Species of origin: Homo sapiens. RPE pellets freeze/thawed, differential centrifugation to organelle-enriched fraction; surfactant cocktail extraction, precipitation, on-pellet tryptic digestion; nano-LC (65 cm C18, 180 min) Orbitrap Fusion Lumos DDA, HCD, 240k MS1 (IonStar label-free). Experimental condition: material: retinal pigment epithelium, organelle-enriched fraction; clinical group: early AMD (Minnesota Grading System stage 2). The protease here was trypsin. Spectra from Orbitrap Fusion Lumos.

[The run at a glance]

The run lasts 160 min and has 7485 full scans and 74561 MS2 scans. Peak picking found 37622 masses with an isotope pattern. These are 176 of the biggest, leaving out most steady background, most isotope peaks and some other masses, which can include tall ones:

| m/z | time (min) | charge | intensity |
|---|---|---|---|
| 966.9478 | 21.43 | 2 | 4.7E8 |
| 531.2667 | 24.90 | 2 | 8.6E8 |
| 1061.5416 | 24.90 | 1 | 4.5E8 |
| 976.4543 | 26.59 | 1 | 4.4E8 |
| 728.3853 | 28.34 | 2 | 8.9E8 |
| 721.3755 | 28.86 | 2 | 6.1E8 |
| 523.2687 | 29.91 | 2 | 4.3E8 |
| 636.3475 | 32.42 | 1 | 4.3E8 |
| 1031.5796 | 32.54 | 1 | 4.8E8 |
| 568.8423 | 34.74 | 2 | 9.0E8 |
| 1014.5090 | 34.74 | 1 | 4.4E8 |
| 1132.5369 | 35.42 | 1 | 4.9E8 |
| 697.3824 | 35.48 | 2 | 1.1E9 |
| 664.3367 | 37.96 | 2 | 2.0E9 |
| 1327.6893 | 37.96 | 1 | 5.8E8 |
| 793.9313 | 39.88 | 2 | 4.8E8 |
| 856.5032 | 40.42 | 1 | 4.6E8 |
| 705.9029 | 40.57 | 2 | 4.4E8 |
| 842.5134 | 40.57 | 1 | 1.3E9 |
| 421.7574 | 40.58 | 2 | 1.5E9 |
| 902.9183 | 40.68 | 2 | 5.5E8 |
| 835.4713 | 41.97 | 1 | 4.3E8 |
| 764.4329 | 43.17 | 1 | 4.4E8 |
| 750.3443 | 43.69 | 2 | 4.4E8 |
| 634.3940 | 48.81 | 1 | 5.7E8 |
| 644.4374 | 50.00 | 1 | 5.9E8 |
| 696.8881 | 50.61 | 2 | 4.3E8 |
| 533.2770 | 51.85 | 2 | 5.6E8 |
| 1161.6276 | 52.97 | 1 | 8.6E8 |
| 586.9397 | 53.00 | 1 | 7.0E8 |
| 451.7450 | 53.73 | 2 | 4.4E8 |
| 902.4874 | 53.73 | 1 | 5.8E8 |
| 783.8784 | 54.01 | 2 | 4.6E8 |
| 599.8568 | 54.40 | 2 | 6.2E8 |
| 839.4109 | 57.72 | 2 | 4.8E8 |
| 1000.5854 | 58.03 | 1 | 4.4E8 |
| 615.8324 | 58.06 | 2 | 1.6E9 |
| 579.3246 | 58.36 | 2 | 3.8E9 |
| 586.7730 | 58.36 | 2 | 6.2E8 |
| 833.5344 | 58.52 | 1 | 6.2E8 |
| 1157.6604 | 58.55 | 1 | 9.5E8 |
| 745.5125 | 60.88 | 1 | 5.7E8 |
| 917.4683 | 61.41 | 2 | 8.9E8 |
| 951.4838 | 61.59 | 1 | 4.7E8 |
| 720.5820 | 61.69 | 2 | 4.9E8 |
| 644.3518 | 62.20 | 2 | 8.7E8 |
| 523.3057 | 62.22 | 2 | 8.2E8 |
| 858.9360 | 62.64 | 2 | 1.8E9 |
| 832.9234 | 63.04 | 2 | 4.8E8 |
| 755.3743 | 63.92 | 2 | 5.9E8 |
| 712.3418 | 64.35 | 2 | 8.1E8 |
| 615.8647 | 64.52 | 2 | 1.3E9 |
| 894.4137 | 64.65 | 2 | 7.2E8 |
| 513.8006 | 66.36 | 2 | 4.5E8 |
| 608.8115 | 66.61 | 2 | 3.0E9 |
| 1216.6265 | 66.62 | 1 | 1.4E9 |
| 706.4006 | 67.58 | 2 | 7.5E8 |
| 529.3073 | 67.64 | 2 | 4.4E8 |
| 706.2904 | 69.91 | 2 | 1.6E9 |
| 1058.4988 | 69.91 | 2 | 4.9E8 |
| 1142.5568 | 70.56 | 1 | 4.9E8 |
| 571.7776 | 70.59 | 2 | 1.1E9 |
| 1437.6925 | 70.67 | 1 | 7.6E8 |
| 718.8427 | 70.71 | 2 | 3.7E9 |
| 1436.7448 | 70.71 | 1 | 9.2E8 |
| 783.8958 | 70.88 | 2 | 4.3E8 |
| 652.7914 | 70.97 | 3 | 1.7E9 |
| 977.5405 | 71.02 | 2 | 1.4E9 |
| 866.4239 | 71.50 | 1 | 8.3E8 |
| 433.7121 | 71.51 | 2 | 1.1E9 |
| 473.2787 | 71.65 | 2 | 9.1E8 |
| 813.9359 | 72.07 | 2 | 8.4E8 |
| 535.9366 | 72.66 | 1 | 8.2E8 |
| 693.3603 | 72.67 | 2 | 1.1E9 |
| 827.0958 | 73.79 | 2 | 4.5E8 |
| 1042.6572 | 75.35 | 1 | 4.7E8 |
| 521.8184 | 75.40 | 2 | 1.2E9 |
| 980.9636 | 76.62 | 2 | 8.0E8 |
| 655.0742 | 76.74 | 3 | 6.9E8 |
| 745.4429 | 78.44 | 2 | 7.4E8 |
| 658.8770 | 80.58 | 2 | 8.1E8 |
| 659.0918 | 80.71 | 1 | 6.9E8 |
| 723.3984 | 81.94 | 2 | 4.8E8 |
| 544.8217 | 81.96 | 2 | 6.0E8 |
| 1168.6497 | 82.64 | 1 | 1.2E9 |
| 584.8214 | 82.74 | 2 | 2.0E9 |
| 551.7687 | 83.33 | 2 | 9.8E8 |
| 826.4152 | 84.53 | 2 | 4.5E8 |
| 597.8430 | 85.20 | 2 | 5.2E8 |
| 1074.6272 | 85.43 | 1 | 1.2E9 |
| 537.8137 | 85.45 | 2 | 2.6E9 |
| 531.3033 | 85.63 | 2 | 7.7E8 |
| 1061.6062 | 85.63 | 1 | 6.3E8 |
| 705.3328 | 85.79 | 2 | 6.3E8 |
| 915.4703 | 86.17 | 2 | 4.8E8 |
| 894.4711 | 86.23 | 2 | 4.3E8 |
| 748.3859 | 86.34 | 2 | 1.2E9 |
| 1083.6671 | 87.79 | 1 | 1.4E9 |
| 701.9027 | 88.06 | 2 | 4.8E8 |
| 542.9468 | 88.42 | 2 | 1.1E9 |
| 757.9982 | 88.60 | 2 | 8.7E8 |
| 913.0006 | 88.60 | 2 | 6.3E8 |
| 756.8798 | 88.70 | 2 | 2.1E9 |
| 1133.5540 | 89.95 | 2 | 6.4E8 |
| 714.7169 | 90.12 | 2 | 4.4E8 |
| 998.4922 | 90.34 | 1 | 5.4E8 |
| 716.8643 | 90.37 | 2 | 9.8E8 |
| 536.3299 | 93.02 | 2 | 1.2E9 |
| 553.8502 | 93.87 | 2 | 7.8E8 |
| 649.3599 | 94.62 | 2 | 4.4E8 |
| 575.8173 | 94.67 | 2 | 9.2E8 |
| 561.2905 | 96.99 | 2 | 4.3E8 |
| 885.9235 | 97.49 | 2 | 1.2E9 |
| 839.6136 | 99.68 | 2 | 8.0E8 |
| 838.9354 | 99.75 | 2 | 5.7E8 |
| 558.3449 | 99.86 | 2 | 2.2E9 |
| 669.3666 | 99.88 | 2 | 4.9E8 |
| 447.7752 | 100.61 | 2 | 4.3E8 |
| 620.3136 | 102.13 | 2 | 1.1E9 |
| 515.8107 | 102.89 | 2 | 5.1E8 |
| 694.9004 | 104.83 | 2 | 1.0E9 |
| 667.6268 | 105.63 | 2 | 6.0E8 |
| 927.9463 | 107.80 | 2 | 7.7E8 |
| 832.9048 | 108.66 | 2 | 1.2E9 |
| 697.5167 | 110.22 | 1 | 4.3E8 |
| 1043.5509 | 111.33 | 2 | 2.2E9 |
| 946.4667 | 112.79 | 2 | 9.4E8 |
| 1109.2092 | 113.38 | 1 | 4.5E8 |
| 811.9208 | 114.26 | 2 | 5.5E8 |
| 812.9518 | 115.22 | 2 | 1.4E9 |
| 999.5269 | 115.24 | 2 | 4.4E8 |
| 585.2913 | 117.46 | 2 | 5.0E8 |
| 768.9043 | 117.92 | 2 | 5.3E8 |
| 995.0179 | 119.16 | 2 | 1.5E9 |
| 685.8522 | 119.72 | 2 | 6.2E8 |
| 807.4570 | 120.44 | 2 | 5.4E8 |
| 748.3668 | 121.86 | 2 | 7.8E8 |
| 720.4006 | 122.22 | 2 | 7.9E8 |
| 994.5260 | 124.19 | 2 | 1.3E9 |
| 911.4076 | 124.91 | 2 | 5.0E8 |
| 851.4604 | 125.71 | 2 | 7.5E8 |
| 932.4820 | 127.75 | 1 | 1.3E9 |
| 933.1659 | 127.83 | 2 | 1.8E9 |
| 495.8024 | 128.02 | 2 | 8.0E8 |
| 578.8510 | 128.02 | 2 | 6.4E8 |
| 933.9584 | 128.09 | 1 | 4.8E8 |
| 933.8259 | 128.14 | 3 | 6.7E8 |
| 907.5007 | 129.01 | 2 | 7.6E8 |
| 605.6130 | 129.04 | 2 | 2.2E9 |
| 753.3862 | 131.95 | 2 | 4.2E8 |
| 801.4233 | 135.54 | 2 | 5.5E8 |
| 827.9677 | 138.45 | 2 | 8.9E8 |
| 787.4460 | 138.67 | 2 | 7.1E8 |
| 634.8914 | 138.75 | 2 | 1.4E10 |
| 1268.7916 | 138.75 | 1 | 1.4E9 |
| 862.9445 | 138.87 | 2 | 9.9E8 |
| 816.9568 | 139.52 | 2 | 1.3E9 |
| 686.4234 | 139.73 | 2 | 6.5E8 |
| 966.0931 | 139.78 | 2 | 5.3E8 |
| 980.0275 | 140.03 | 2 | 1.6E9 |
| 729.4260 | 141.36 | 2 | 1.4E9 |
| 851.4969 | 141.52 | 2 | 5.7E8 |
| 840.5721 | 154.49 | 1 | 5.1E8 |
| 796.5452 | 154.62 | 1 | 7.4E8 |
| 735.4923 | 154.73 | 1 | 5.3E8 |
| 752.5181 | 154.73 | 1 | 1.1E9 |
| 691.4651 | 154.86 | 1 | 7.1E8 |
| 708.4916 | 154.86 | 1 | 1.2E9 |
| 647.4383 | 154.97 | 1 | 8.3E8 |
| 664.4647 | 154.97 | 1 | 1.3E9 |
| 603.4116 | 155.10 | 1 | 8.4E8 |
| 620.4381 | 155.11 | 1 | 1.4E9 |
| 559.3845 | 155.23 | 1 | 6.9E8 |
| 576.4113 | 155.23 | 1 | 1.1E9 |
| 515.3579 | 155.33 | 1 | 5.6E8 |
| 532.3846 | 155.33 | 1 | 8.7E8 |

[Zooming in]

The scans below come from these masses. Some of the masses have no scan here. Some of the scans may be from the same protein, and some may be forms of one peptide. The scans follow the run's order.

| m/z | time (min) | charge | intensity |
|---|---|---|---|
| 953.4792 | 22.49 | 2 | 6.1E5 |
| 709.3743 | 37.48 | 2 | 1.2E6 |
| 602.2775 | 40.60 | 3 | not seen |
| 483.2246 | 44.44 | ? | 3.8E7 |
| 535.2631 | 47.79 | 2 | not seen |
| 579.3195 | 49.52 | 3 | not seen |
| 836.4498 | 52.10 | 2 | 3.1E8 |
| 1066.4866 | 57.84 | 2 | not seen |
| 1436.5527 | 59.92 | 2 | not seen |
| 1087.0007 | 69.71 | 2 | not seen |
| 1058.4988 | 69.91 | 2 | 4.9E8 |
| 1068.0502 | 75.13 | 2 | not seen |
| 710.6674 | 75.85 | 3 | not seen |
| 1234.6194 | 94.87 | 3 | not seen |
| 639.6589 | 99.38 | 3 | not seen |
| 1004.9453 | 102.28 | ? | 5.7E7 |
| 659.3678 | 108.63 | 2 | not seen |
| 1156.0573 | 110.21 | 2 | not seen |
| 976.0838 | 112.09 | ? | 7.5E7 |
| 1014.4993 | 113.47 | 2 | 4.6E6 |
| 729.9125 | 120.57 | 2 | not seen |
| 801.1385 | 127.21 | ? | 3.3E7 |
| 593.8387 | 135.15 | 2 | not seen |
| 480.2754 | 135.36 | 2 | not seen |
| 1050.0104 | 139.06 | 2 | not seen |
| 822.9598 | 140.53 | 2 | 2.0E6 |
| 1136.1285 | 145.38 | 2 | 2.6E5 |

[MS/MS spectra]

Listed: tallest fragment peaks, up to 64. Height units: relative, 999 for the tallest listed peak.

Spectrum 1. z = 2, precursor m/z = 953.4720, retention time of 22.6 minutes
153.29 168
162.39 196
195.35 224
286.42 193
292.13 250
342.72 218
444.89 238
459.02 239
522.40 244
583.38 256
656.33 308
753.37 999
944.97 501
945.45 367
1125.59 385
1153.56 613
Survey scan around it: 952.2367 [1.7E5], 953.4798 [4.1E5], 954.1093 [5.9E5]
Fragment assignments: [(656.33, "y6"), (753.37, "y7"), (1153.56, "b11"), (944.97, "prec-NH3^2")]
Interpretation: QGANSRPVNQTPPPEGEK
ID confidence: weak
Source protein: Tumor necrosis factor receptor superfamily member 16 (NGFR, P08138), if the peptide is right

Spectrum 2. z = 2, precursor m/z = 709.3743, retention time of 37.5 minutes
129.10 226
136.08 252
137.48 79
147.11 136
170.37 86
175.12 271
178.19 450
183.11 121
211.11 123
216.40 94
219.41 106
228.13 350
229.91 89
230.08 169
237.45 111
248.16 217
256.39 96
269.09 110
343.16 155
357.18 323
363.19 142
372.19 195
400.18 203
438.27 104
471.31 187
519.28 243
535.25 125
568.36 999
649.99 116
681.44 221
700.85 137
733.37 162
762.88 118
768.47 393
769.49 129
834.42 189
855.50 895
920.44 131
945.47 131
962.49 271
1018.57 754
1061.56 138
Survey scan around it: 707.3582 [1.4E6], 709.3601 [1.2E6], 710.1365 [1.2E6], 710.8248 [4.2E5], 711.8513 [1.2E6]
Fragment assignments: [(175.12, "y1"), (471.31, "y4"), (568.36, "y5"), (681.44, "y6"), (768.47, "y7"), (855.50, "y8"), (1018.57, "y9"), (230.08, "b3"), (400.18, "b5"), (269.09, "b4-H2O"), (228.13, "internal GGL"), (343.16, "internal DGGL"), (136.08, "imm(Y)")]
Interpretation: GDGGLYSSLPPAKR
ID confidence: very strong
Source protein: Tumor necrosis factor receptor superfamily member 16 (NGFR, P08138)

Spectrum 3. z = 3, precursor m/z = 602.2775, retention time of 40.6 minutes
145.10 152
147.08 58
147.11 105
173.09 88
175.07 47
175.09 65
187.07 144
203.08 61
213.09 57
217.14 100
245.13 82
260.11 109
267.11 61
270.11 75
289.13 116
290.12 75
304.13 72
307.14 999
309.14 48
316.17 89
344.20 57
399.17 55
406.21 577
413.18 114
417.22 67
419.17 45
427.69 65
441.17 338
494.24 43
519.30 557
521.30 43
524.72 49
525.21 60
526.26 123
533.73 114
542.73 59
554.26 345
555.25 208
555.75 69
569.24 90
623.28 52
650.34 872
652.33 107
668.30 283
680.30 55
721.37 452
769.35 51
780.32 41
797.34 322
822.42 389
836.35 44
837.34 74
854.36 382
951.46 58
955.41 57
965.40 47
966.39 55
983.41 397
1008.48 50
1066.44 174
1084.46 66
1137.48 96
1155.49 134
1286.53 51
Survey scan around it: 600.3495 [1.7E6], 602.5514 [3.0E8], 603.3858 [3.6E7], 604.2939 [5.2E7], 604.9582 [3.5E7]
Fragment assignments: [(147.11, "y1"), (307.14, "y2"), (406.21, "y3"), (519.30, "y4"), (650.34, "y5"), (721.37, "y6"), (822.42, "y7"), (951.46, "y8"), (1008.48, "y9"), (175.07, "b2"), (441.17, "b4"), (554.26, "b5"), (668.30, "b6"), (797.34, "b7"), (399.17, "b7^2"), (854.36, "b8"), (427.69, "b8^2"), (983.41, "b9"), (1084.46, "b10"), (542.73, "b10^2"), (1155.49, "b11"), (1286.53, "b12"), (289.13, "y2-H2O"), (290.12, "y2-NH3"), (780.32, "b7-NH3"), (836.35, "b8-H2O"), (837.34, "b8-NH3"), (419.17, "b8-NH3^2"), (965.40, "b9-H2O"), (966.39, "b9-NH3"), (1066.44, "b10-H2O"), (533.73, "b10-H2O^2"), (1137.48, "b11-H2O"), (569.24, "b11-H2O^2"), (147.08, "a2"), (413.18, "a4"), (526.26, "a5"), (769.35, "a7"), (955.41, "a9"), (145.10, "internal TA-CO"), (173.09, "internal TA"), (175.09, "internal AM-CO"), (187.07, "internal EG"), (203.08, "internal AM"), (217.14, "internal ML-CO"), (245.13, "internal ML"), (260.11, "internal VC[Carbamidomethyl]"), (267.11, "internal EH"), (304.13, "internal TAM"), (316.17, "internal AML"), (344.20, "internal MLV"), (417.22, "internal TAML"), (494.24, "internal EHIN")]
Interpretation: SSEHINEGETAMLVC[Carbamidomethyl]K
ID confidence: very strong
Source protein: Basigin (BSG, P35613)

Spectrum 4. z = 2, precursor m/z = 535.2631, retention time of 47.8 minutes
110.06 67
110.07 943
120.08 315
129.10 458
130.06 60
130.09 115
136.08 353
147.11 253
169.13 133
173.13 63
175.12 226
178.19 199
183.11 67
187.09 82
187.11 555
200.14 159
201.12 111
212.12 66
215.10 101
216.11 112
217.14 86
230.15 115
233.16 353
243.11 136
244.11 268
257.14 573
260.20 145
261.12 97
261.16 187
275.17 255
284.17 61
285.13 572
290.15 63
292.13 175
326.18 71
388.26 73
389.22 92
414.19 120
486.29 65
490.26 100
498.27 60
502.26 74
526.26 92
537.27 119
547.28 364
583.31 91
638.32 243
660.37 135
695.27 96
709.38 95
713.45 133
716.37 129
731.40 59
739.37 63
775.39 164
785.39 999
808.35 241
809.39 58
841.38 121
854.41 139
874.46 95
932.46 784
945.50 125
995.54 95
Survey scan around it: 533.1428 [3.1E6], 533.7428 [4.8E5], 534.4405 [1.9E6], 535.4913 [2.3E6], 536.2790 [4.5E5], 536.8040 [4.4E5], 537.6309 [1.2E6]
Fragment assignments: [(175.12, "y1"), (537.27, "y5"), (638.32, "y6"), (785.39, "y7"), (932.46, "y8"), (285.13, "b2"), (414.19, "b3-H2O"), (257.14, "a2"), (526.26, "prec-H2O^2"), (292.13, "internal SFG"), (110.07, "imm(H)"), (120.08, "imm(F)")]
Interpretation: HFFTSFGAR
ID confidence: very strong
Source protein: Protein Aster-B (GRAMD1B, Q3KR37) (or a close relative)

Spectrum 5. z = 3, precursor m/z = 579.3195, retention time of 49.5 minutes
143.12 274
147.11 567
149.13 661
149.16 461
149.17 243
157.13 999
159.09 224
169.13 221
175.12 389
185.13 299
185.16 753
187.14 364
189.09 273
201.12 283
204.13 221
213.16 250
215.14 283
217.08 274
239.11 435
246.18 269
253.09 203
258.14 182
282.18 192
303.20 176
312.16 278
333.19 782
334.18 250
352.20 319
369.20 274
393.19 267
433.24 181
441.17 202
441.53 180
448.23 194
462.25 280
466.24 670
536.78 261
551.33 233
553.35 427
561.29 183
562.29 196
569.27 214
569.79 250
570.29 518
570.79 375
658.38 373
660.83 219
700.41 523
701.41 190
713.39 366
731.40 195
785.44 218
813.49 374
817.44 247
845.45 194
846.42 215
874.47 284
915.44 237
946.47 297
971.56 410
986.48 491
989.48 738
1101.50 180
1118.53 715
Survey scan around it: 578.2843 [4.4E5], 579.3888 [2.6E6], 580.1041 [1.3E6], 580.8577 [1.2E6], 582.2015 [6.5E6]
Fragment assignments: [(147.11, "y1"), (246.18, "y2"), (303.20, "y3"), (553.35, "y5"), (700.41, "y6"), (813.49, "y7"), (971.56, "y9"), (189.09, "b2"), (441.17, "b4"), (569.27, "b5"), (660.83, "b12^2")]
Interpretation: TSDHKPVSALFHIGVK
ID confidence: very strong
Source protein: Inositol polyphosphate 5-phosphatase OCRL (OCRL, Q01968)

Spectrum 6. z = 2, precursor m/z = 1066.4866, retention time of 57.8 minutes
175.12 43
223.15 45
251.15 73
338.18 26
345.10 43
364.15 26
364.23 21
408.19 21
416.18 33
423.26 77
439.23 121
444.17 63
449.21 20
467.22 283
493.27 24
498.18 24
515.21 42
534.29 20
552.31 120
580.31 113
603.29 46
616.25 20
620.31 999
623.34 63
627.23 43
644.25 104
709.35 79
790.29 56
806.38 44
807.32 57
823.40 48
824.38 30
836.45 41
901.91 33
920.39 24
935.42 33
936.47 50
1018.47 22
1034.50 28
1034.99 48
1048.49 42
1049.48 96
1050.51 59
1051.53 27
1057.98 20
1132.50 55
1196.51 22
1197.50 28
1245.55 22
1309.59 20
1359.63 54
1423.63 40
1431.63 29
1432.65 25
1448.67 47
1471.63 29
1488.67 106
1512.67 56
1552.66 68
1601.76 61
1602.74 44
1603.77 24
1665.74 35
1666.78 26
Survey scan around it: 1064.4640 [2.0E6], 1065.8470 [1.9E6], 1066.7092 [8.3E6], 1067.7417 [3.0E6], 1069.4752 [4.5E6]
Fragment assignments: [(175.12, "y1"), (338.18, "y2"), (620.31, "y5"), (806.38, "y7"), (935.42, "y8"), (1196.51, "y10"), (1309.59, "y11"), (1423.63, "y12"), (1552.66, "y13"), (1665.74, "y14"), (901.91, "y15^2"), (467.22, "b4"), (580.31, "b5"), (709.35, "b6"), (823.40, "b7"), (936.47, "b8"), (1050.51, "b9"), (1512.67, "b13"), (603.29, "y5-NH3"), (1132.50, "y10-CH4SO"), (1359.63, "y12-CH4SO"), (1488.67, "y13-CH4SO"), (1601.76, "y14-CH4SO"), (824.38, "y14-H2O^2"), (449.21, "b4-H2O"), (1448.67, "b13-CH4SO"), (1602.74, "b15-CH4SO"), (439.23, "a4"), (1057.98, "prec-NH3^2"), (223.15, "internal LH-CO"), (251.15, "internal LH"), (364.23, "internal LHI"), (493.27, "internal ELHI")]
Interpretation: SELHIENLNM[Oxidation]EADPGQYR
ID confidence: very strong
Source protein: Basigin (BSG, P35613)

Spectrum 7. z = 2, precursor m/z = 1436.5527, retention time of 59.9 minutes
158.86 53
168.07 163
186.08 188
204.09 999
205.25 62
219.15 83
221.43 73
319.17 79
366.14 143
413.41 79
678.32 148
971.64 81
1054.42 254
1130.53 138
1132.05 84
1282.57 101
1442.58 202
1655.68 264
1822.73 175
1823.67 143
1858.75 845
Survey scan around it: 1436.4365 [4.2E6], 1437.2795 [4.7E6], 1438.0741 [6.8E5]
Fragment assignments: [(319.17, "y3"), (678.32, "y6"), (1054.42, "y9"), (1442.58, "y12"), (168.07, "oxonium HexNAc-2H2O"), (186.08, "oxonium HexNAc-H2O"), (204.09, "oxonium HexNAc"), (366.14, "oxonium HexHexNAc"), (1655.68, "Y0"), (1858.75, "Y1")]
Interpretation: N[Glycan:HexNAc2Hex5]VC[Carbamidomethyl]DIC[Carbamidomethyl]TDDLMGSR
ID confidence: strong
Source protein: 5,6-dihydroxyindole-2-carboxylic acid oxidase (TYRP1, P17643)

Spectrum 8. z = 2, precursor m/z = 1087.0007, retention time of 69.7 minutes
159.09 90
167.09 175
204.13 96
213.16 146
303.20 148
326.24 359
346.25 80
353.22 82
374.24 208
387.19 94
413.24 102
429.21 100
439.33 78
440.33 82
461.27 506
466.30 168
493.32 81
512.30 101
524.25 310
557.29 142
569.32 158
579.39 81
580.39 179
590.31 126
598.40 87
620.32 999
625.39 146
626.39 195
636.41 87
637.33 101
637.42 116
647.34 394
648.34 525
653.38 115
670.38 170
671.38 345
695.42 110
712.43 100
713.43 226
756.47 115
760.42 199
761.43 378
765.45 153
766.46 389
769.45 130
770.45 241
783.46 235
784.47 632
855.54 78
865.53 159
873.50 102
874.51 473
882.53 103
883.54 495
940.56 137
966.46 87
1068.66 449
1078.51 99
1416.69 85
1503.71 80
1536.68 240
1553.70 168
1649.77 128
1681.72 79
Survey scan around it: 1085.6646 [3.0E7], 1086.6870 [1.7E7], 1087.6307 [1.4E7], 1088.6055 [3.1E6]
Fragment assignments: [(620.32, "y5"), (1536.68, "y13"), (1649.77, "y14"), (387.19, "b3"), (524.25, "b4"), (1553.70, "b13")]
Interpretation: SE[Carbamidomethyl]LHIENLNMEADPGQYR
ID confidence: very weak
Next best: SELH[Carbamidomethyl]IENLNMEADPGQYR (very weak)
Too few site-determining ions to place the modification firmly.
Source protein: Basigin (BSG, P35613), if the peptide is right

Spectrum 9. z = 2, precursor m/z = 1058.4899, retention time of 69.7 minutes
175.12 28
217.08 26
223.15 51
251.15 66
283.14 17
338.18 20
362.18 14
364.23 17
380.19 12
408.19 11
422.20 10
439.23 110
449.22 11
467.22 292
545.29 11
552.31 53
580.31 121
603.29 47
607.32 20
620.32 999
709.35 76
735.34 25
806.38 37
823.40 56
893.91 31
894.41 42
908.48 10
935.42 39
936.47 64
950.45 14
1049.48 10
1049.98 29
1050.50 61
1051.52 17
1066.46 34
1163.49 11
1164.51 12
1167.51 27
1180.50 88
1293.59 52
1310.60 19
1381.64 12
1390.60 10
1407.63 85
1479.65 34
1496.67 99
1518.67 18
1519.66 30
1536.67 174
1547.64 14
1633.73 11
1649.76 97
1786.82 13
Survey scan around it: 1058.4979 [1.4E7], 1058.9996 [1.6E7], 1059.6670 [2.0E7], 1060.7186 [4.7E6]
Against scan 6, the neutral mass is about 15.99 Da lighter. The peaks in common include scan 6's b5, b6, b7, y1, y2, y5, y7 and y8. Shifted by that mass: that scan's b13 to 1496.67, y10 to 1180.50, y11 to 1293.59, y12 to 1407.63, y13 to 1536.67.
Fragment assignments: [(175.12, "y1"), (338.18, "y2"), (620.32, "y5"), (735.34, "y6"), (806.38, "y7"), (935.42, "y8"), (1066.46, "y9"), (1180.50, "y10"), (1293.59, "y11"), (1407.63, "y12"), (1536.67, "y13"), (1649.76, "y14"), (1786.82, "y15"), (893.91, "y15^2"), (950.45, "y16^2"), (217.08, "b2"), (467.22, "b4"), (580.31, "b5"), (709.35, "b6"), (823.40, "b7"), (1310.60, "b11"), (1381.64, "b12"), (1496.67, "b13"), (603.29, "y5-NH3"), (1163.49, "y10-NH3"), (1390.60, "y12-NH3"), (1518.67, "y13-H2O"), (1519.66, "y13-NH3"), (449.22, "b4-H2O"), (1479.65, "b13-NH3"), (1633.73, "b15-NH3"), (439.23, "a4"), (552.31, "a5"), (1049.48, "prec-H2O^2"), (1049.98, "prec-NH3^2"), (223.15, "internal LH-CO"), (251.15, "internal LH"), (283.14, "internal PGQ"), (362.18, "internal ELH-H2O"), (364.23, "internal LHI"), (380.19, "internal ELH"), (894.41, "y15^2 isotope")]
Interpretation: SELHIENLNMEADPGQYR
ID confidence: very strong
Source protein: Basigin (BSG, P35613)

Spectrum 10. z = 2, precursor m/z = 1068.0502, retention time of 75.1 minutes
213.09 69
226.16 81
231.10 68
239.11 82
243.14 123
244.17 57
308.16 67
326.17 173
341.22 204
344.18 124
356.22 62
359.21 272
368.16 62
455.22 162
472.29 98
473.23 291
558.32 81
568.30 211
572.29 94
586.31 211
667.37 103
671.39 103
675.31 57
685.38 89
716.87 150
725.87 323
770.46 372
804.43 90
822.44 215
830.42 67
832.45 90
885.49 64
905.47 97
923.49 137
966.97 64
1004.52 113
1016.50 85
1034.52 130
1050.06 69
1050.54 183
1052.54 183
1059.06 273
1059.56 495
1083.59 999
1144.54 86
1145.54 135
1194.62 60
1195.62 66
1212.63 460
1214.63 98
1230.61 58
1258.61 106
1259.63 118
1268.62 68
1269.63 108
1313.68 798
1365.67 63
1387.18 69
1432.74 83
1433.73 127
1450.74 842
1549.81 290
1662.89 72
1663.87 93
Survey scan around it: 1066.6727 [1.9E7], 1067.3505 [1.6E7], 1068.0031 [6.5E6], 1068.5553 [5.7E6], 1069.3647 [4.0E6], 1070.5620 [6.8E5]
Fragment assignments: [(359.21, "y3"), (472.29, "y4"), (671.39, "y6"), (770.46, "y7"), (885.49, "y8"), (1083.59, "y10"), (1212.63, "y11"), (1313.68, "y12"), (1450.74, "y13"), (725.87, "y13^2"), (1549.81, "y14"), (1662.89, "y15"), (231.10, "b2"), (344.18, "b3"), (473.23, "b4"), (586.31, "b5"), (685.38, "b6"), (822.44, "b7"), (923.49, "b8"), (1052.54, "b9"), (1365.67, "b12"), (1194.62, "y11-H2O"), (1195.62, "y11-NH3"), (1432.74, "y13-H2O"), (1433.73, "y13-NH3"), (716.87, "y13-H2O^2"), (213.09, "b2-H2O"), (326.17, "b3-H2O"), (455.22, "b4-H2O"), (568.30, "b5-H2O"), (667.37, "b6-H2O"), (804.43, "b7-H2O"), (905.47, "b8-H2O"), (1034.52, "b9-H2O"), (558.32, "a5"), (1059.06, "prec-H2O^2"), (1059.56, "prec-NH3^2"), (239.11, "internal HT"), (243.14, "internal IE"), (356.22, "internal IEL"), (368.16, "internal HTE")]
Interpretation: ETIELVHTEPTDVAQLPSR
ID confidence: very strong
Source protein: Twinfilin-2 (TWF2, Q6IBS0)

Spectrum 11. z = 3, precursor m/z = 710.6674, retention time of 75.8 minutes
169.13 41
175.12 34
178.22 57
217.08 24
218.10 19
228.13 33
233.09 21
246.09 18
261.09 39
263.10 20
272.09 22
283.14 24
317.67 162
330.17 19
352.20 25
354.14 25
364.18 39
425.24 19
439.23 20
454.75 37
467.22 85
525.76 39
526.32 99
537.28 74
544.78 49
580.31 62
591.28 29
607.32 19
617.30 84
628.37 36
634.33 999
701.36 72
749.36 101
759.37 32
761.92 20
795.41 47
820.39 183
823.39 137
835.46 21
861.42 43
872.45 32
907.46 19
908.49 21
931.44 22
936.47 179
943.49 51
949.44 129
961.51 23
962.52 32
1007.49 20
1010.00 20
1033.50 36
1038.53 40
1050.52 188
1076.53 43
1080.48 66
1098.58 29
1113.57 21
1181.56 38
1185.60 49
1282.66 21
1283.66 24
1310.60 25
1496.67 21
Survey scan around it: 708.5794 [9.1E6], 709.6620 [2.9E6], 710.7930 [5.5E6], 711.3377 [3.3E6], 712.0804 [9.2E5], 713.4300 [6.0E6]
Compared with scan 9, the neutral mass is about 14.02 Da heavier. The peaks in common include scan 9's b2, b4, b5, b7, b11 and b13. Shifted by that mass: scan 9's y2 to 352.20, y5 to 634.33, y6 to 749.36, y7 to 820.39, y8 to 949.44.
Fragment assignments: [(352.20, "y2"), (537.28, "y4"), (634.33, "y5"), (317.67, "y5^2"), (749.36, "y6"), (820.39, "y7"), (949.44, "y8"), (1080.48, "y9"), (217.08, "b2"), (330.17, "b3"), (467.22, "b4"), (580.31, "b5"), (823.39, "b7"), (936.47, "b8"), (1050.52, "b9"), (525.76, "b9^2"), (1181.56, "b10"), (591.28, "b10^2"), (1310.60, "b11"), (1496.67, "b13"), (617.30, "y5-NH3"), (1033.50, "b9-NH3"), (439.23, "a4"), (908.49, "a8"), (218.10, "internal NM-CO"), (228.13, "internal NL"), (233.09, "internal ME-CO"), (246.09, "internal NM"), (261.09, "internal ME"), (283.14, "internal PGQ")]
Interpretation: SELHIENLNMEADPGQYR[Methyl]
ID confidence: moderate
Source protein: Basigin (BSG, P35613), if the peptide is right

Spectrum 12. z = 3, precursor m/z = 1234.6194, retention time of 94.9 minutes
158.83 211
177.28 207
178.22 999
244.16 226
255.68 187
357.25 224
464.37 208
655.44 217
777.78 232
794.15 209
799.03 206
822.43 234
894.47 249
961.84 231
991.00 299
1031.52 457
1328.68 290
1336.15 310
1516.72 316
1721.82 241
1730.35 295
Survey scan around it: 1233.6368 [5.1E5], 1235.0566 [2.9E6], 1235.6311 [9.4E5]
Fragment assignments: [(244.16, "y2"), (1336.15, "y24^2"), (1516.72, "y27^2"), (894.47, "b8"), (1031.52, "b9"), (822.43, "b15^2"), (991.00, "b18^2")]
Interpretation: LISEQVSHHPPISAFHAEGLNNDFIFHGSIYPK
ID confidence: weak
Source protein: Oxysterol-binding protein-related protein 1 (OSBPL1A, Q9BXW6), if the peptide is right

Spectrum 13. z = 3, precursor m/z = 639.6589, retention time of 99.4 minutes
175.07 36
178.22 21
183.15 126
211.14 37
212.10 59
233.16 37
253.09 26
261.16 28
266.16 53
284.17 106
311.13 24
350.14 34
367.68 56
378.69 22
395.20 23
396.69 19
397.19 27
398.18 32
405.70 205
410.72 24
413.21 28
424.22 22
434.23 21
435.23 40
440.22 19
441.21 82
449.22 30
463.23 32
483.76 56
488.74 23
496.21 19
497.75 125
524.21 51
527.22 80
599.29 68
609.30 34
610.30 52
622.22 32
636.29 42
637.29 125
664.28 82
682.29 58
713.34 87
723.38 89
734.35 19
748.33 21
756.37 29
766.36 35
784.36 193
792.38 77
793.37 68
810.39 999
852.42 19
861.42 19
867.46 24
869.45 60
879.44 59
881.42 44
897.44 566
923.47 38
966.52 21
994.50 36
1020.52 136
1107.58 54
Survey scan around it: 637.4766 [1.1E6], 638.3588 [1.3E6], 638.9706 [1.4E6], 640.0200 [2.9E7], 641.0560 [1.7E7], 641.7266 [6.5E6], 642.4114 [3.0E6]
Fragment assignments: none made
Interpretation: none found

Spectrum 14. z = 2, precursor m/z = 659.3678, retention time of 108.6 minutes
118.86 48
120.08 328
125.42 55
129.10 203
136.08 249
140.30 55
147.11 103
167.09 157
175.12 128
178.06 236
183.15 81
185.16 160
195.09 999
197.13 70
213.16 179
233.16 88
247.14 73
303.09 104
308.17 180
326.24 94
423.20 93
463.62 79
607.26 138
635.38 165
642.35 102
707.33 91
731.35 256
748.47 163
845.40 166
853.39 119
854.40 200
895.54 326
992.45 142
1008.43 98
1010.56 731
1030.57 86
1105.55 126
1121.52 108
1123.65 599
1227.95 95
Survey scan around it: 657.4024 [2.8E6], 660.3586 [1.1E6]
Fragment assignments: [(175.12, "y1"), (635.38, "y5"), (748.47, "y6"), (895.54, "y7"), (1010.56, "y8"), (1123.65, "y9"), (195.09, "b2"), (308.17, "b3"), (423.20, "b4"), (167.09, "a2"), (120.08, "imm(F)"), (136.08, "imm(Y)")]
Interpretation: GHIDFIYLALR
ID confidence: very strong
Source protein: Evolutionarily conserved signaling intermediate in Toll pathway, mitochondrial (ECSIT, Q9BQ95)

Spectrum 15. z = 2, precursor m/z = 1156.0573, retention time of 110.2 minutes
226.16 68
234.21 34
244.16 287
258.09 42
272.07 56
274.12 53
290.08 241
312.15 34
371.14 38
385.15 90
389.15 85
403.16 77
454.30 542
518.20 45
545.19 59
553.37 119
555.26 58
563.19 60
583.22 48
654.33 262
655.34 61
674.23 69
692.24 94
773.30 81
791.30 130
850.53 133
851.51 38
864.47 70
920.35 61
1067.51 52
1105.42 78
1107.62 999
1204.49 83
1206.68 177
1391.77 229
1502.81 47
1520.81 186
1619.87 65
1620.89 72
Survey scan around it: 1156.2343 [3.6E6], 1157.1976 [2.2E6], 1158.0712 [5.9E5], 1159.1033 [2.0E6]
Fragment assignments: [(244.16, "y2"), (454.30, "y4"), (553.37, "y5"), (850.53, "y8"), (1107.62, "y10"), (1206.68, "y11"), (1391.77, "y13"), (1520.81, "y14"), (1619.87, "y15"), (290.08, "b2"), (403.16, "b3"), (563.19, "b4"), (692.24, "b5"), (791.30, "b6"), (920.35, "b7"), (1105.42, "b9"), (1204.49, "b10"), (226.16, "y2-H2O"), (1502.81, "y14-H2O"), (272.07, "b2-H2O"), (385.15, "b3-H2O"), (545.19, "b4-H2O"), (674.23, "b5-H2O"), (773.30, "b6-H2O"), (258.09, "internal PC[Carbamidomethyl]"), (274.12, "internal C[Carbamidomethyl]I"), (371.14, "internal C[Carbamidomethyl]EV-H2O"), (389.15, "internal C[Carbamidomethyl]EV"), (555.26, "internal PC[Carbamidomethyl]PSL"), (654.33, "internal PC[Carbamidomethyl]PSLV")]
Interpretation: EC[Carbamidomethyl]IC[Carbamidomethyl]EVEGQVPC[Carbamidomethyl]PSLVPLPK
ID confidence: very strong
Source protein: Small ribosomal subunit protein mS25 (MRPS25, P82663)

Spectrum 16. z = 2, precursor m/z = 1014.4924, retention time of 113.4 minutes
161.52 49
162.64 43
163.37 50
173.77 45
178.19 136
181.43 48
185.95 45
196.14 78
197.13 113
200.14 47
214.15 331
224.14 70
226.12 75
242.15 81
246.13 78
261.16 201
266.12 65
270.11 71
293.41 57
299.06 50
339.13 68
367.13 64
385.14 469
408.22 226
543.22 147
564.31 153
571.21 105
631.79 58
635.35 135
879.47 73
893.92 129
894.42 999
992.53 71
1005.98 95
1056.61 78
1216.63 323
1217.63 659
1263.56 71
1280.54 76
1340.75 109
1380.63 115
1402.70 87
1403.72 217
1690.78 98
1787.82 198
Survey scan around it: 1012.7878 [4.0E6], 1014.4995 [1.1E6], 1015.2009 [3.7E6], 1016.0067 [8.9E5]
Fragment assignments: [(261.16, "y2"), (408.22, "y3"), (564.31, "y5"), (635.35, "y6"), (1216.63, "y11"), (1402.70, "y12"), (893.92, "y16^2"), (242.15, "b2"), (1280.54, "b11"), (224.14, "b2-H2O"), (214.15, "a2"), (1005.98, "prec-NH3^2"), (270.11, "internal PN[Deamidated]G"), (385.14, "internal PN[Deamidated]GD"), (571.21, "internal PN[Deamidated]GDW")]
Interpretation: QLPN[Deamidated]GDWPQENIAGVFNK
ID confidence: strong
Source protein: Lanosterol synthase (LSS, P48449)

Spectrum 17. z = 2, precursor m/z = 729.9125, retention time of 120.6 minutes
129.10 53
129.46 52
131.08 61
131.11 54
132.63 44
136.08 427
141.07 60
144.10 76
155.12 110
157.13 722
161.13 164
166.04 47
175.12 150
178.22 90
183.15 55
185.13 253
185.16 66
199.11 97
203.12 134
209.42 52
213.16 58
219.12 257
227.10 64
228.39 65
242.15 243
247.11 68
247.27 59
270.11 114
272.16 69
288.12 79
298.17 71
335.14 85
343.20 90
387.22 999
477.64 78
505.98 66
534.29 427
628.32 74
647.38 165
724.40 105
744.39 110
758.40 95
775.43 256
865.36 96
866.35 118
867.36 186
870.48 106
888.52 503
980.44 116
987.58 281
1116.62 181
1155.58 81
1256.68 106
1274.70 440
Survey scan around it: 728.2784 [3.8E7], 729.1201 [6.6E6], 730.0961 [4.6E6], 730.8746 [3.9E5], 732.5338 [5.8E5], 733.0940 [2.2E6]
Fragment assignments: [(387.22, "y3"), (534.29, "y4"), (647.38, "y5"), (775.43, "y6"), (888.52, "y7"), (987.58, "y8"), (1116.62, "y9"), (1274.70, "y11"), (185.13, "b2"), (242.15, "b3"), (129.10, "y1-H2O"), (272.16, "y2-H2O"), (758.40, "y6-NH3"), (1256.68, "y11-H2O"), (157.13, "a2"), (185.16, "internal VI-CO"), (213.16, "internal VI"), (270.11, "internal GTE-H2O"), (288.12, "internal GTE")]
Interpretation: ALGTEVIQLFPE[Methyl]K
ID confidence: weak
Next best: ALGTEVIQLFPEK[Methyl] (weak)
Too few site-determining ions to place the modification firmly.
Source protein: Apoptosis-inducing factor 1, mitochondrial (AIFM1, O95831)

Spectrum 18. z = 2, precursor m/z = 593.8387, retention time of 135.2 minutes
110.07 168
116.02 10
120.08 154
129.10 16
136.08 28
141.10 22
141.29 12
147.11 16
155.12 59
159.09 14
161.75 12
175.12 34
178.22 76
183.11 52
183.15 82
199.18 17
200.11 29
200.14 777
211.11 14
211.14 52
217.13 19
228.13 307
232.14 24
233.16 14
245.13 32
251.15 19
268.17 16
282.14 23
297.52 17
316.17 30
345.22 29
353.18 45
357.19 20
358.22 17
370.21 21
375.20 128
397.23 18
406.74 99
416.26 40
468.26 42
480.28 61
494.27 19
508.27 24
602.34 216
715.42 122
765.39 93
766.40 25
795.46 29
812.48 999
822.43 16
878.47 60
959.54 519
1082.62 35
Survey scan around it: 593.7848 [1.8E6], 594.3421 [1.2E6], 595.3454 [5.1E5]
Fragment assignments: [(175.12, "y1"), (232.14, "y2"), (345.22, "y3"), (416.26, "y4"), (602.34, "y5"), (715.42, "y6"), (358.22, "y6^2"), (812.48, "y7"), (406.74, "y7^2"), (959.54, "y8"), (480.28, "y8^2"), (228.13, "b2"), (375.20, "b3"), (211.11, "b2-NH3"), (357.19, "b3-H2O"), (200.14, "a2"), (183.15, "internal PI-CO"), (211.14, "internal PI"), (217.13, "internal FP-CO"), (245.13, "internal FP"), (397.23, "internal PIW"), (468.26, "internal PIWA"), (120.08, "imm(F)"), (159.09, "imm(W)")]
Interpretation: NIFPIWALGR
ID confidence: very strong
Source protein: Lanosterol synthase (LSS, P48449)

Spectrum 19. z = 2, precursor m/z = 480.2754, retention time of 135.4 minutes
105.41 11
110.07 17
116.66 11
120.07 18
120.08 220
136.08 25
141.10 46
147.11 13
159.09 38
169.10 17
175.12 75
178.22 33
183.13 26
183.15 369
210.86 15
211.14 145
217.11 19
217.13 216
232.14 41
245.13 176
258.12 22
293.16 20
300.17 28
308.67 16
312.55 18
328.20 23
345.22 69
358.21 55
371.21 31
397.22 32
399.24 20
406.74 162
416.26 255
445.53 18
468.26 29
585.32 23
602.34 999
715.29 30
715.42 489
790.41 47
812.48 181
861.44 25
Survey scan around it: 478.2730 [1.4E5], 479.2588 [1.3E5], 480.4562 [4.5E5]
Against scan 18, the neutral mass is about 227.13 Da lighter. Shared peaks include that scan's y1, y2, y3, y4, y5, y6, y7 and y7^2.
Fragment assignments: [(175.12, "y1"), (232.14, "y2"), (345.22, "y3"), (416.26, "y4"), (602.34, "y5"), (715.42, "y6"), (812.48, "y7"), (406.74, "y7^2"), (245.13, "b2"), (358.21, "b3"), (328.20, "y3-NH3"), (399.24, "y4-NH3"), (585.32, "y5-NH3"), (293.16, "y5-NH3^2"), (217.13, "a2"), (183.15, "internal PI-CO"), (211.14, "internal PI"), (258.12, "internal WA"), (300.17, "internal IW"), (371.21, "internal IWA"), (397.22, "internal PIW"), (468.26, "internal PIWA"), (120.08, "imm(F)"), (159.09, "imm(W)")]
Interpretation: FPIWALGR
ID confidence: very strong
Source protein: Lanosterol synthase (LSS, P48449)

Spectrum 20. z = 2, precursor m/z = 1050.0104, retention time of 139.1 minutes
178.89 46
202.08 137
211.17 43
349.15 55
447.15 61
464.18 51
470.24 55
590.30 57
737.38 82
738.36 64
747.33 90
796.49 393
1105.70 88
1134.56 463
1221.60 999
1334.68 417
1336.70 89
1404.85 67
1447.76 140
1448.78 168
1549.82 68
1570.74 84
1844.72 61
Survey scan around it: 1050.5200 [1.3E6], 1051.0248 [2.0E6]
Fragment assignments: [(590.30, "y4"), (737.38, "y5"), (1134.56, "y9"), (1221.60, "y10"), (1334.68, "y11"), (1447.76, "y12"), (202.08, "b2"), (349.15, "b3"), (464.18, "b4"), (447.15, "b4-NH3"), (747.33, "b7-H2O")]
Interpretation: SNFDSTLISPNSVFSQWR[Methyl]
ID confidence: strong
Source protein: 5,6-dihydroxyindole-2-carboxylic acid oxidase (TYRP1, P17643)

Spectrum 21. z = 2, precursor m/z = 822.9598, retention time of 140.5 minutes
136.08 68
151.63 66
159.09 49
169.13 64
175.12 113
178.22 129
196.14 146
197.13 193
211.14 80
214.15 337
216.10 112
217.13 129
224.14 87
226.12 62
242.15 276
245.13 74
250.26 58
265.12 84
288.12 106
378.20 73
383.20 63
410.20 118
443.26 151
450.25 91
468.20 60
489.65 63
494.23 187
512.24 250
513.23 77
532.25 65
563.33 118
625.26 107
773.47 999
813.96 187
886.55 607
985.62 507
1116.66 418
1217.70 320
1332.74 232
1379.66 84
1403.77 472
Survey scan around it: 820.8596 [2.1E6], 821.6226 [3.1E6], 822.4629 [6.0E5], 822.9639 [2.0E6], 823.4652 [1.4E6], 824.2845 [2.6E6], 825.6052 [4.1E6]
Fragment assignments: [(175.12, "y1"), (450.25, "y3"), (563.33, "y4"), (773.47, "y6"), (886.55, "y7"), (985.62, "y8"), (1116.66, "y9"), (1217.70, "y10"), (1332.74, "y11"), (1403.77, "y12"), (242.15, "b2"), (224.14, "b2-H2O"), (410.20, "b4-H2O"), (512.24, "b5-NH3"), (214.15, "a2"), (813.96, "prec-H2O^2"), (211.14, "internal LP"), (288.12, "internal ADT")]
Interpretation: QLADTMVLPIIQFR
ID confidence: very strong
Source protein: DCC-interacting protein 13-beta (APPL2, Q8NEU8)

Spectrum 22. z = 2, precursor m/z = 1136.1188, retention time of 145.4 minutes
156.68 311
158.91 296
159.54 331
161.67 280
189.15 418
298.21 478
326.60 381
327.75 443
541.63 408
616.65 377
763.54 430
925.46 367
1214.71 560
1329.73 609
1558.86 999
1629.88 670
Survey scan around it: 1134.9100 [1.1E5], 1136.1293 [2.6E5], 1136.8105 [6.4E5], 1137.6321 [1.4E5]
Fragment assignments: [(1214.71, "y12"), (1329.73, "y13"), (1558.86, "y15"), (1629.88, "y16"), (298.21, "b3"), (925.46, "b9-NH3")]
Interpretation: ALLASWATQDSATLDALLAALR
ID confidence: weak
Source protein: Tumor necrosis factor receptor superfamily member 16 (NGFR, P08138), if the peptide is right

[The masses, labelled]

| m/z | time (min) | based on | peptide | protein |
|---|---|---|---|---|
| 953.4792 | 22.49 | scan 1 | QGANSRPVNQTPPPEGEK (uncertain) | NGFR, if the peptide is right |
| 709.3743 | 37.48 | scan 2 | GDGGLYSSLPPAKR | NGFR |
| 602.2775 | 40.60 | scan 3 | SSEHINEGETAMLVC[Carbamidomethyl]K | BSG |
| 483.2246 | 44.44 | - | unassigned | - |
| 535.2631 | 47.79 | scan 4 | HFFTSFGAR | GRAMD1B (or a close relative) |
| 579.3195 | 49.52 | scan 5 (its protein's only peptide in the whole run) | TSDHKPVSALFHIGVK | OCRL (rests on one peptide) |
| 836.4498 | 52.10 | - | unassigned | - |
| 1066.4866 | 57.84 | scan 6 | SELHIENLNM[Oxidation]EADPGQYR | BSG |
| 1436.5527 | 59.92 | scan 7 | N[Glycan:HexNAc2Hex5]VC[Carbamidomethyl]DIC[Carbamidomethyl]TDDLMGSR | TYRP1 |
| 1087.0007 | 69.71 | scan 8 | SE[Carbamidomethyl]LHIENLNMEADPGQYR (only a guess) | BSG, if the peptide is right |
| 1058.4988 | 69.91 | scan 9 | SELHIENLNMEADPGQYR | BSG |
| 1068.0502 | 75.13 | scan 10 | ETIELVHTEPTDVAQLPSR | TWF2 |
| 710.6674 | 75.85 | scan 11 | SELHIENLNMEADPGQYR[Methyl] (uncertain) | BSG, if the peptide is right |
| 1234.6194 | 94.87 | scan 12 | LISEQVSHHPPISAFHAEGLNNDFIFHGSIYPK (uncertain) | OSBPL1A, if the peptide is right |
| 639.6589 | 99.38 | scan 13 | unassigned | - |
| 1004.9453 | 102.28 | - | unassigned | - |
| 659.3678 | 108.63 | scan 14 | GHIDFIYLALR | ECSIT |
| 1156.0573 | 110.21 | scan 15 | EC[Carbamidomethyl]IC[Carbamidomethyl]EVEGQVPC[Carbamidomethyl]PSLVPLPK | MRPS25 |
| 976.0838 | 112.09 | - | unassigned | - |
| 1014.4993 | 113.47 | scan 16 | QLPN[Deamidated]GDWPQENIAGVFNK | LSS |
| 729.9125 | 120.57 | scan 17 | ALGTEVIQLFPE[Methyl]K (site uncertain) | AIFM1 |
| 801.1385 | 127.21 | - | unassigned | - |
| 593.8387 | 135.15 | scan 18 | NIFPIWALGR | LSS |
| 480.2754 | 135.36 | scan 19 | FPIWALGR | LSS |
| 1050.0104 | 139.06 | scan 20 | SNFDSTLISPNSVFSQWR[Methyl] | TYRP1 |
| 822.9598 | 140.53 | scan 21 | QLADTMVLPIIQFR | APPL2 |
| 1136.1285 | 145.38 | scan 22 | ALLASWATQDSATLDALLAALR (uncertain) | NGFR, if the peptide is right |

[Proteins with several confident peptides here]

- Scans 3, 6 and 9: 2 peptides of Basigin (BSG, P35613). These scans cover residues 228-243 and 283-300 of its 385 residues. Scans 8 and 11 may belong here too.
- Scans 7 and 20: 2 peptides of 5,6-dihydroxyindole-2-carboxylic acid oxidase (TYRP1, P17643). These scans cover residues 256-287 of its 537 residues.
- Scans 16, 18 and 19: 3 peptides of Lanosterol synthase (LSS, P48449). These scans cover residues 681-698 and 709-718 of its 732 residues.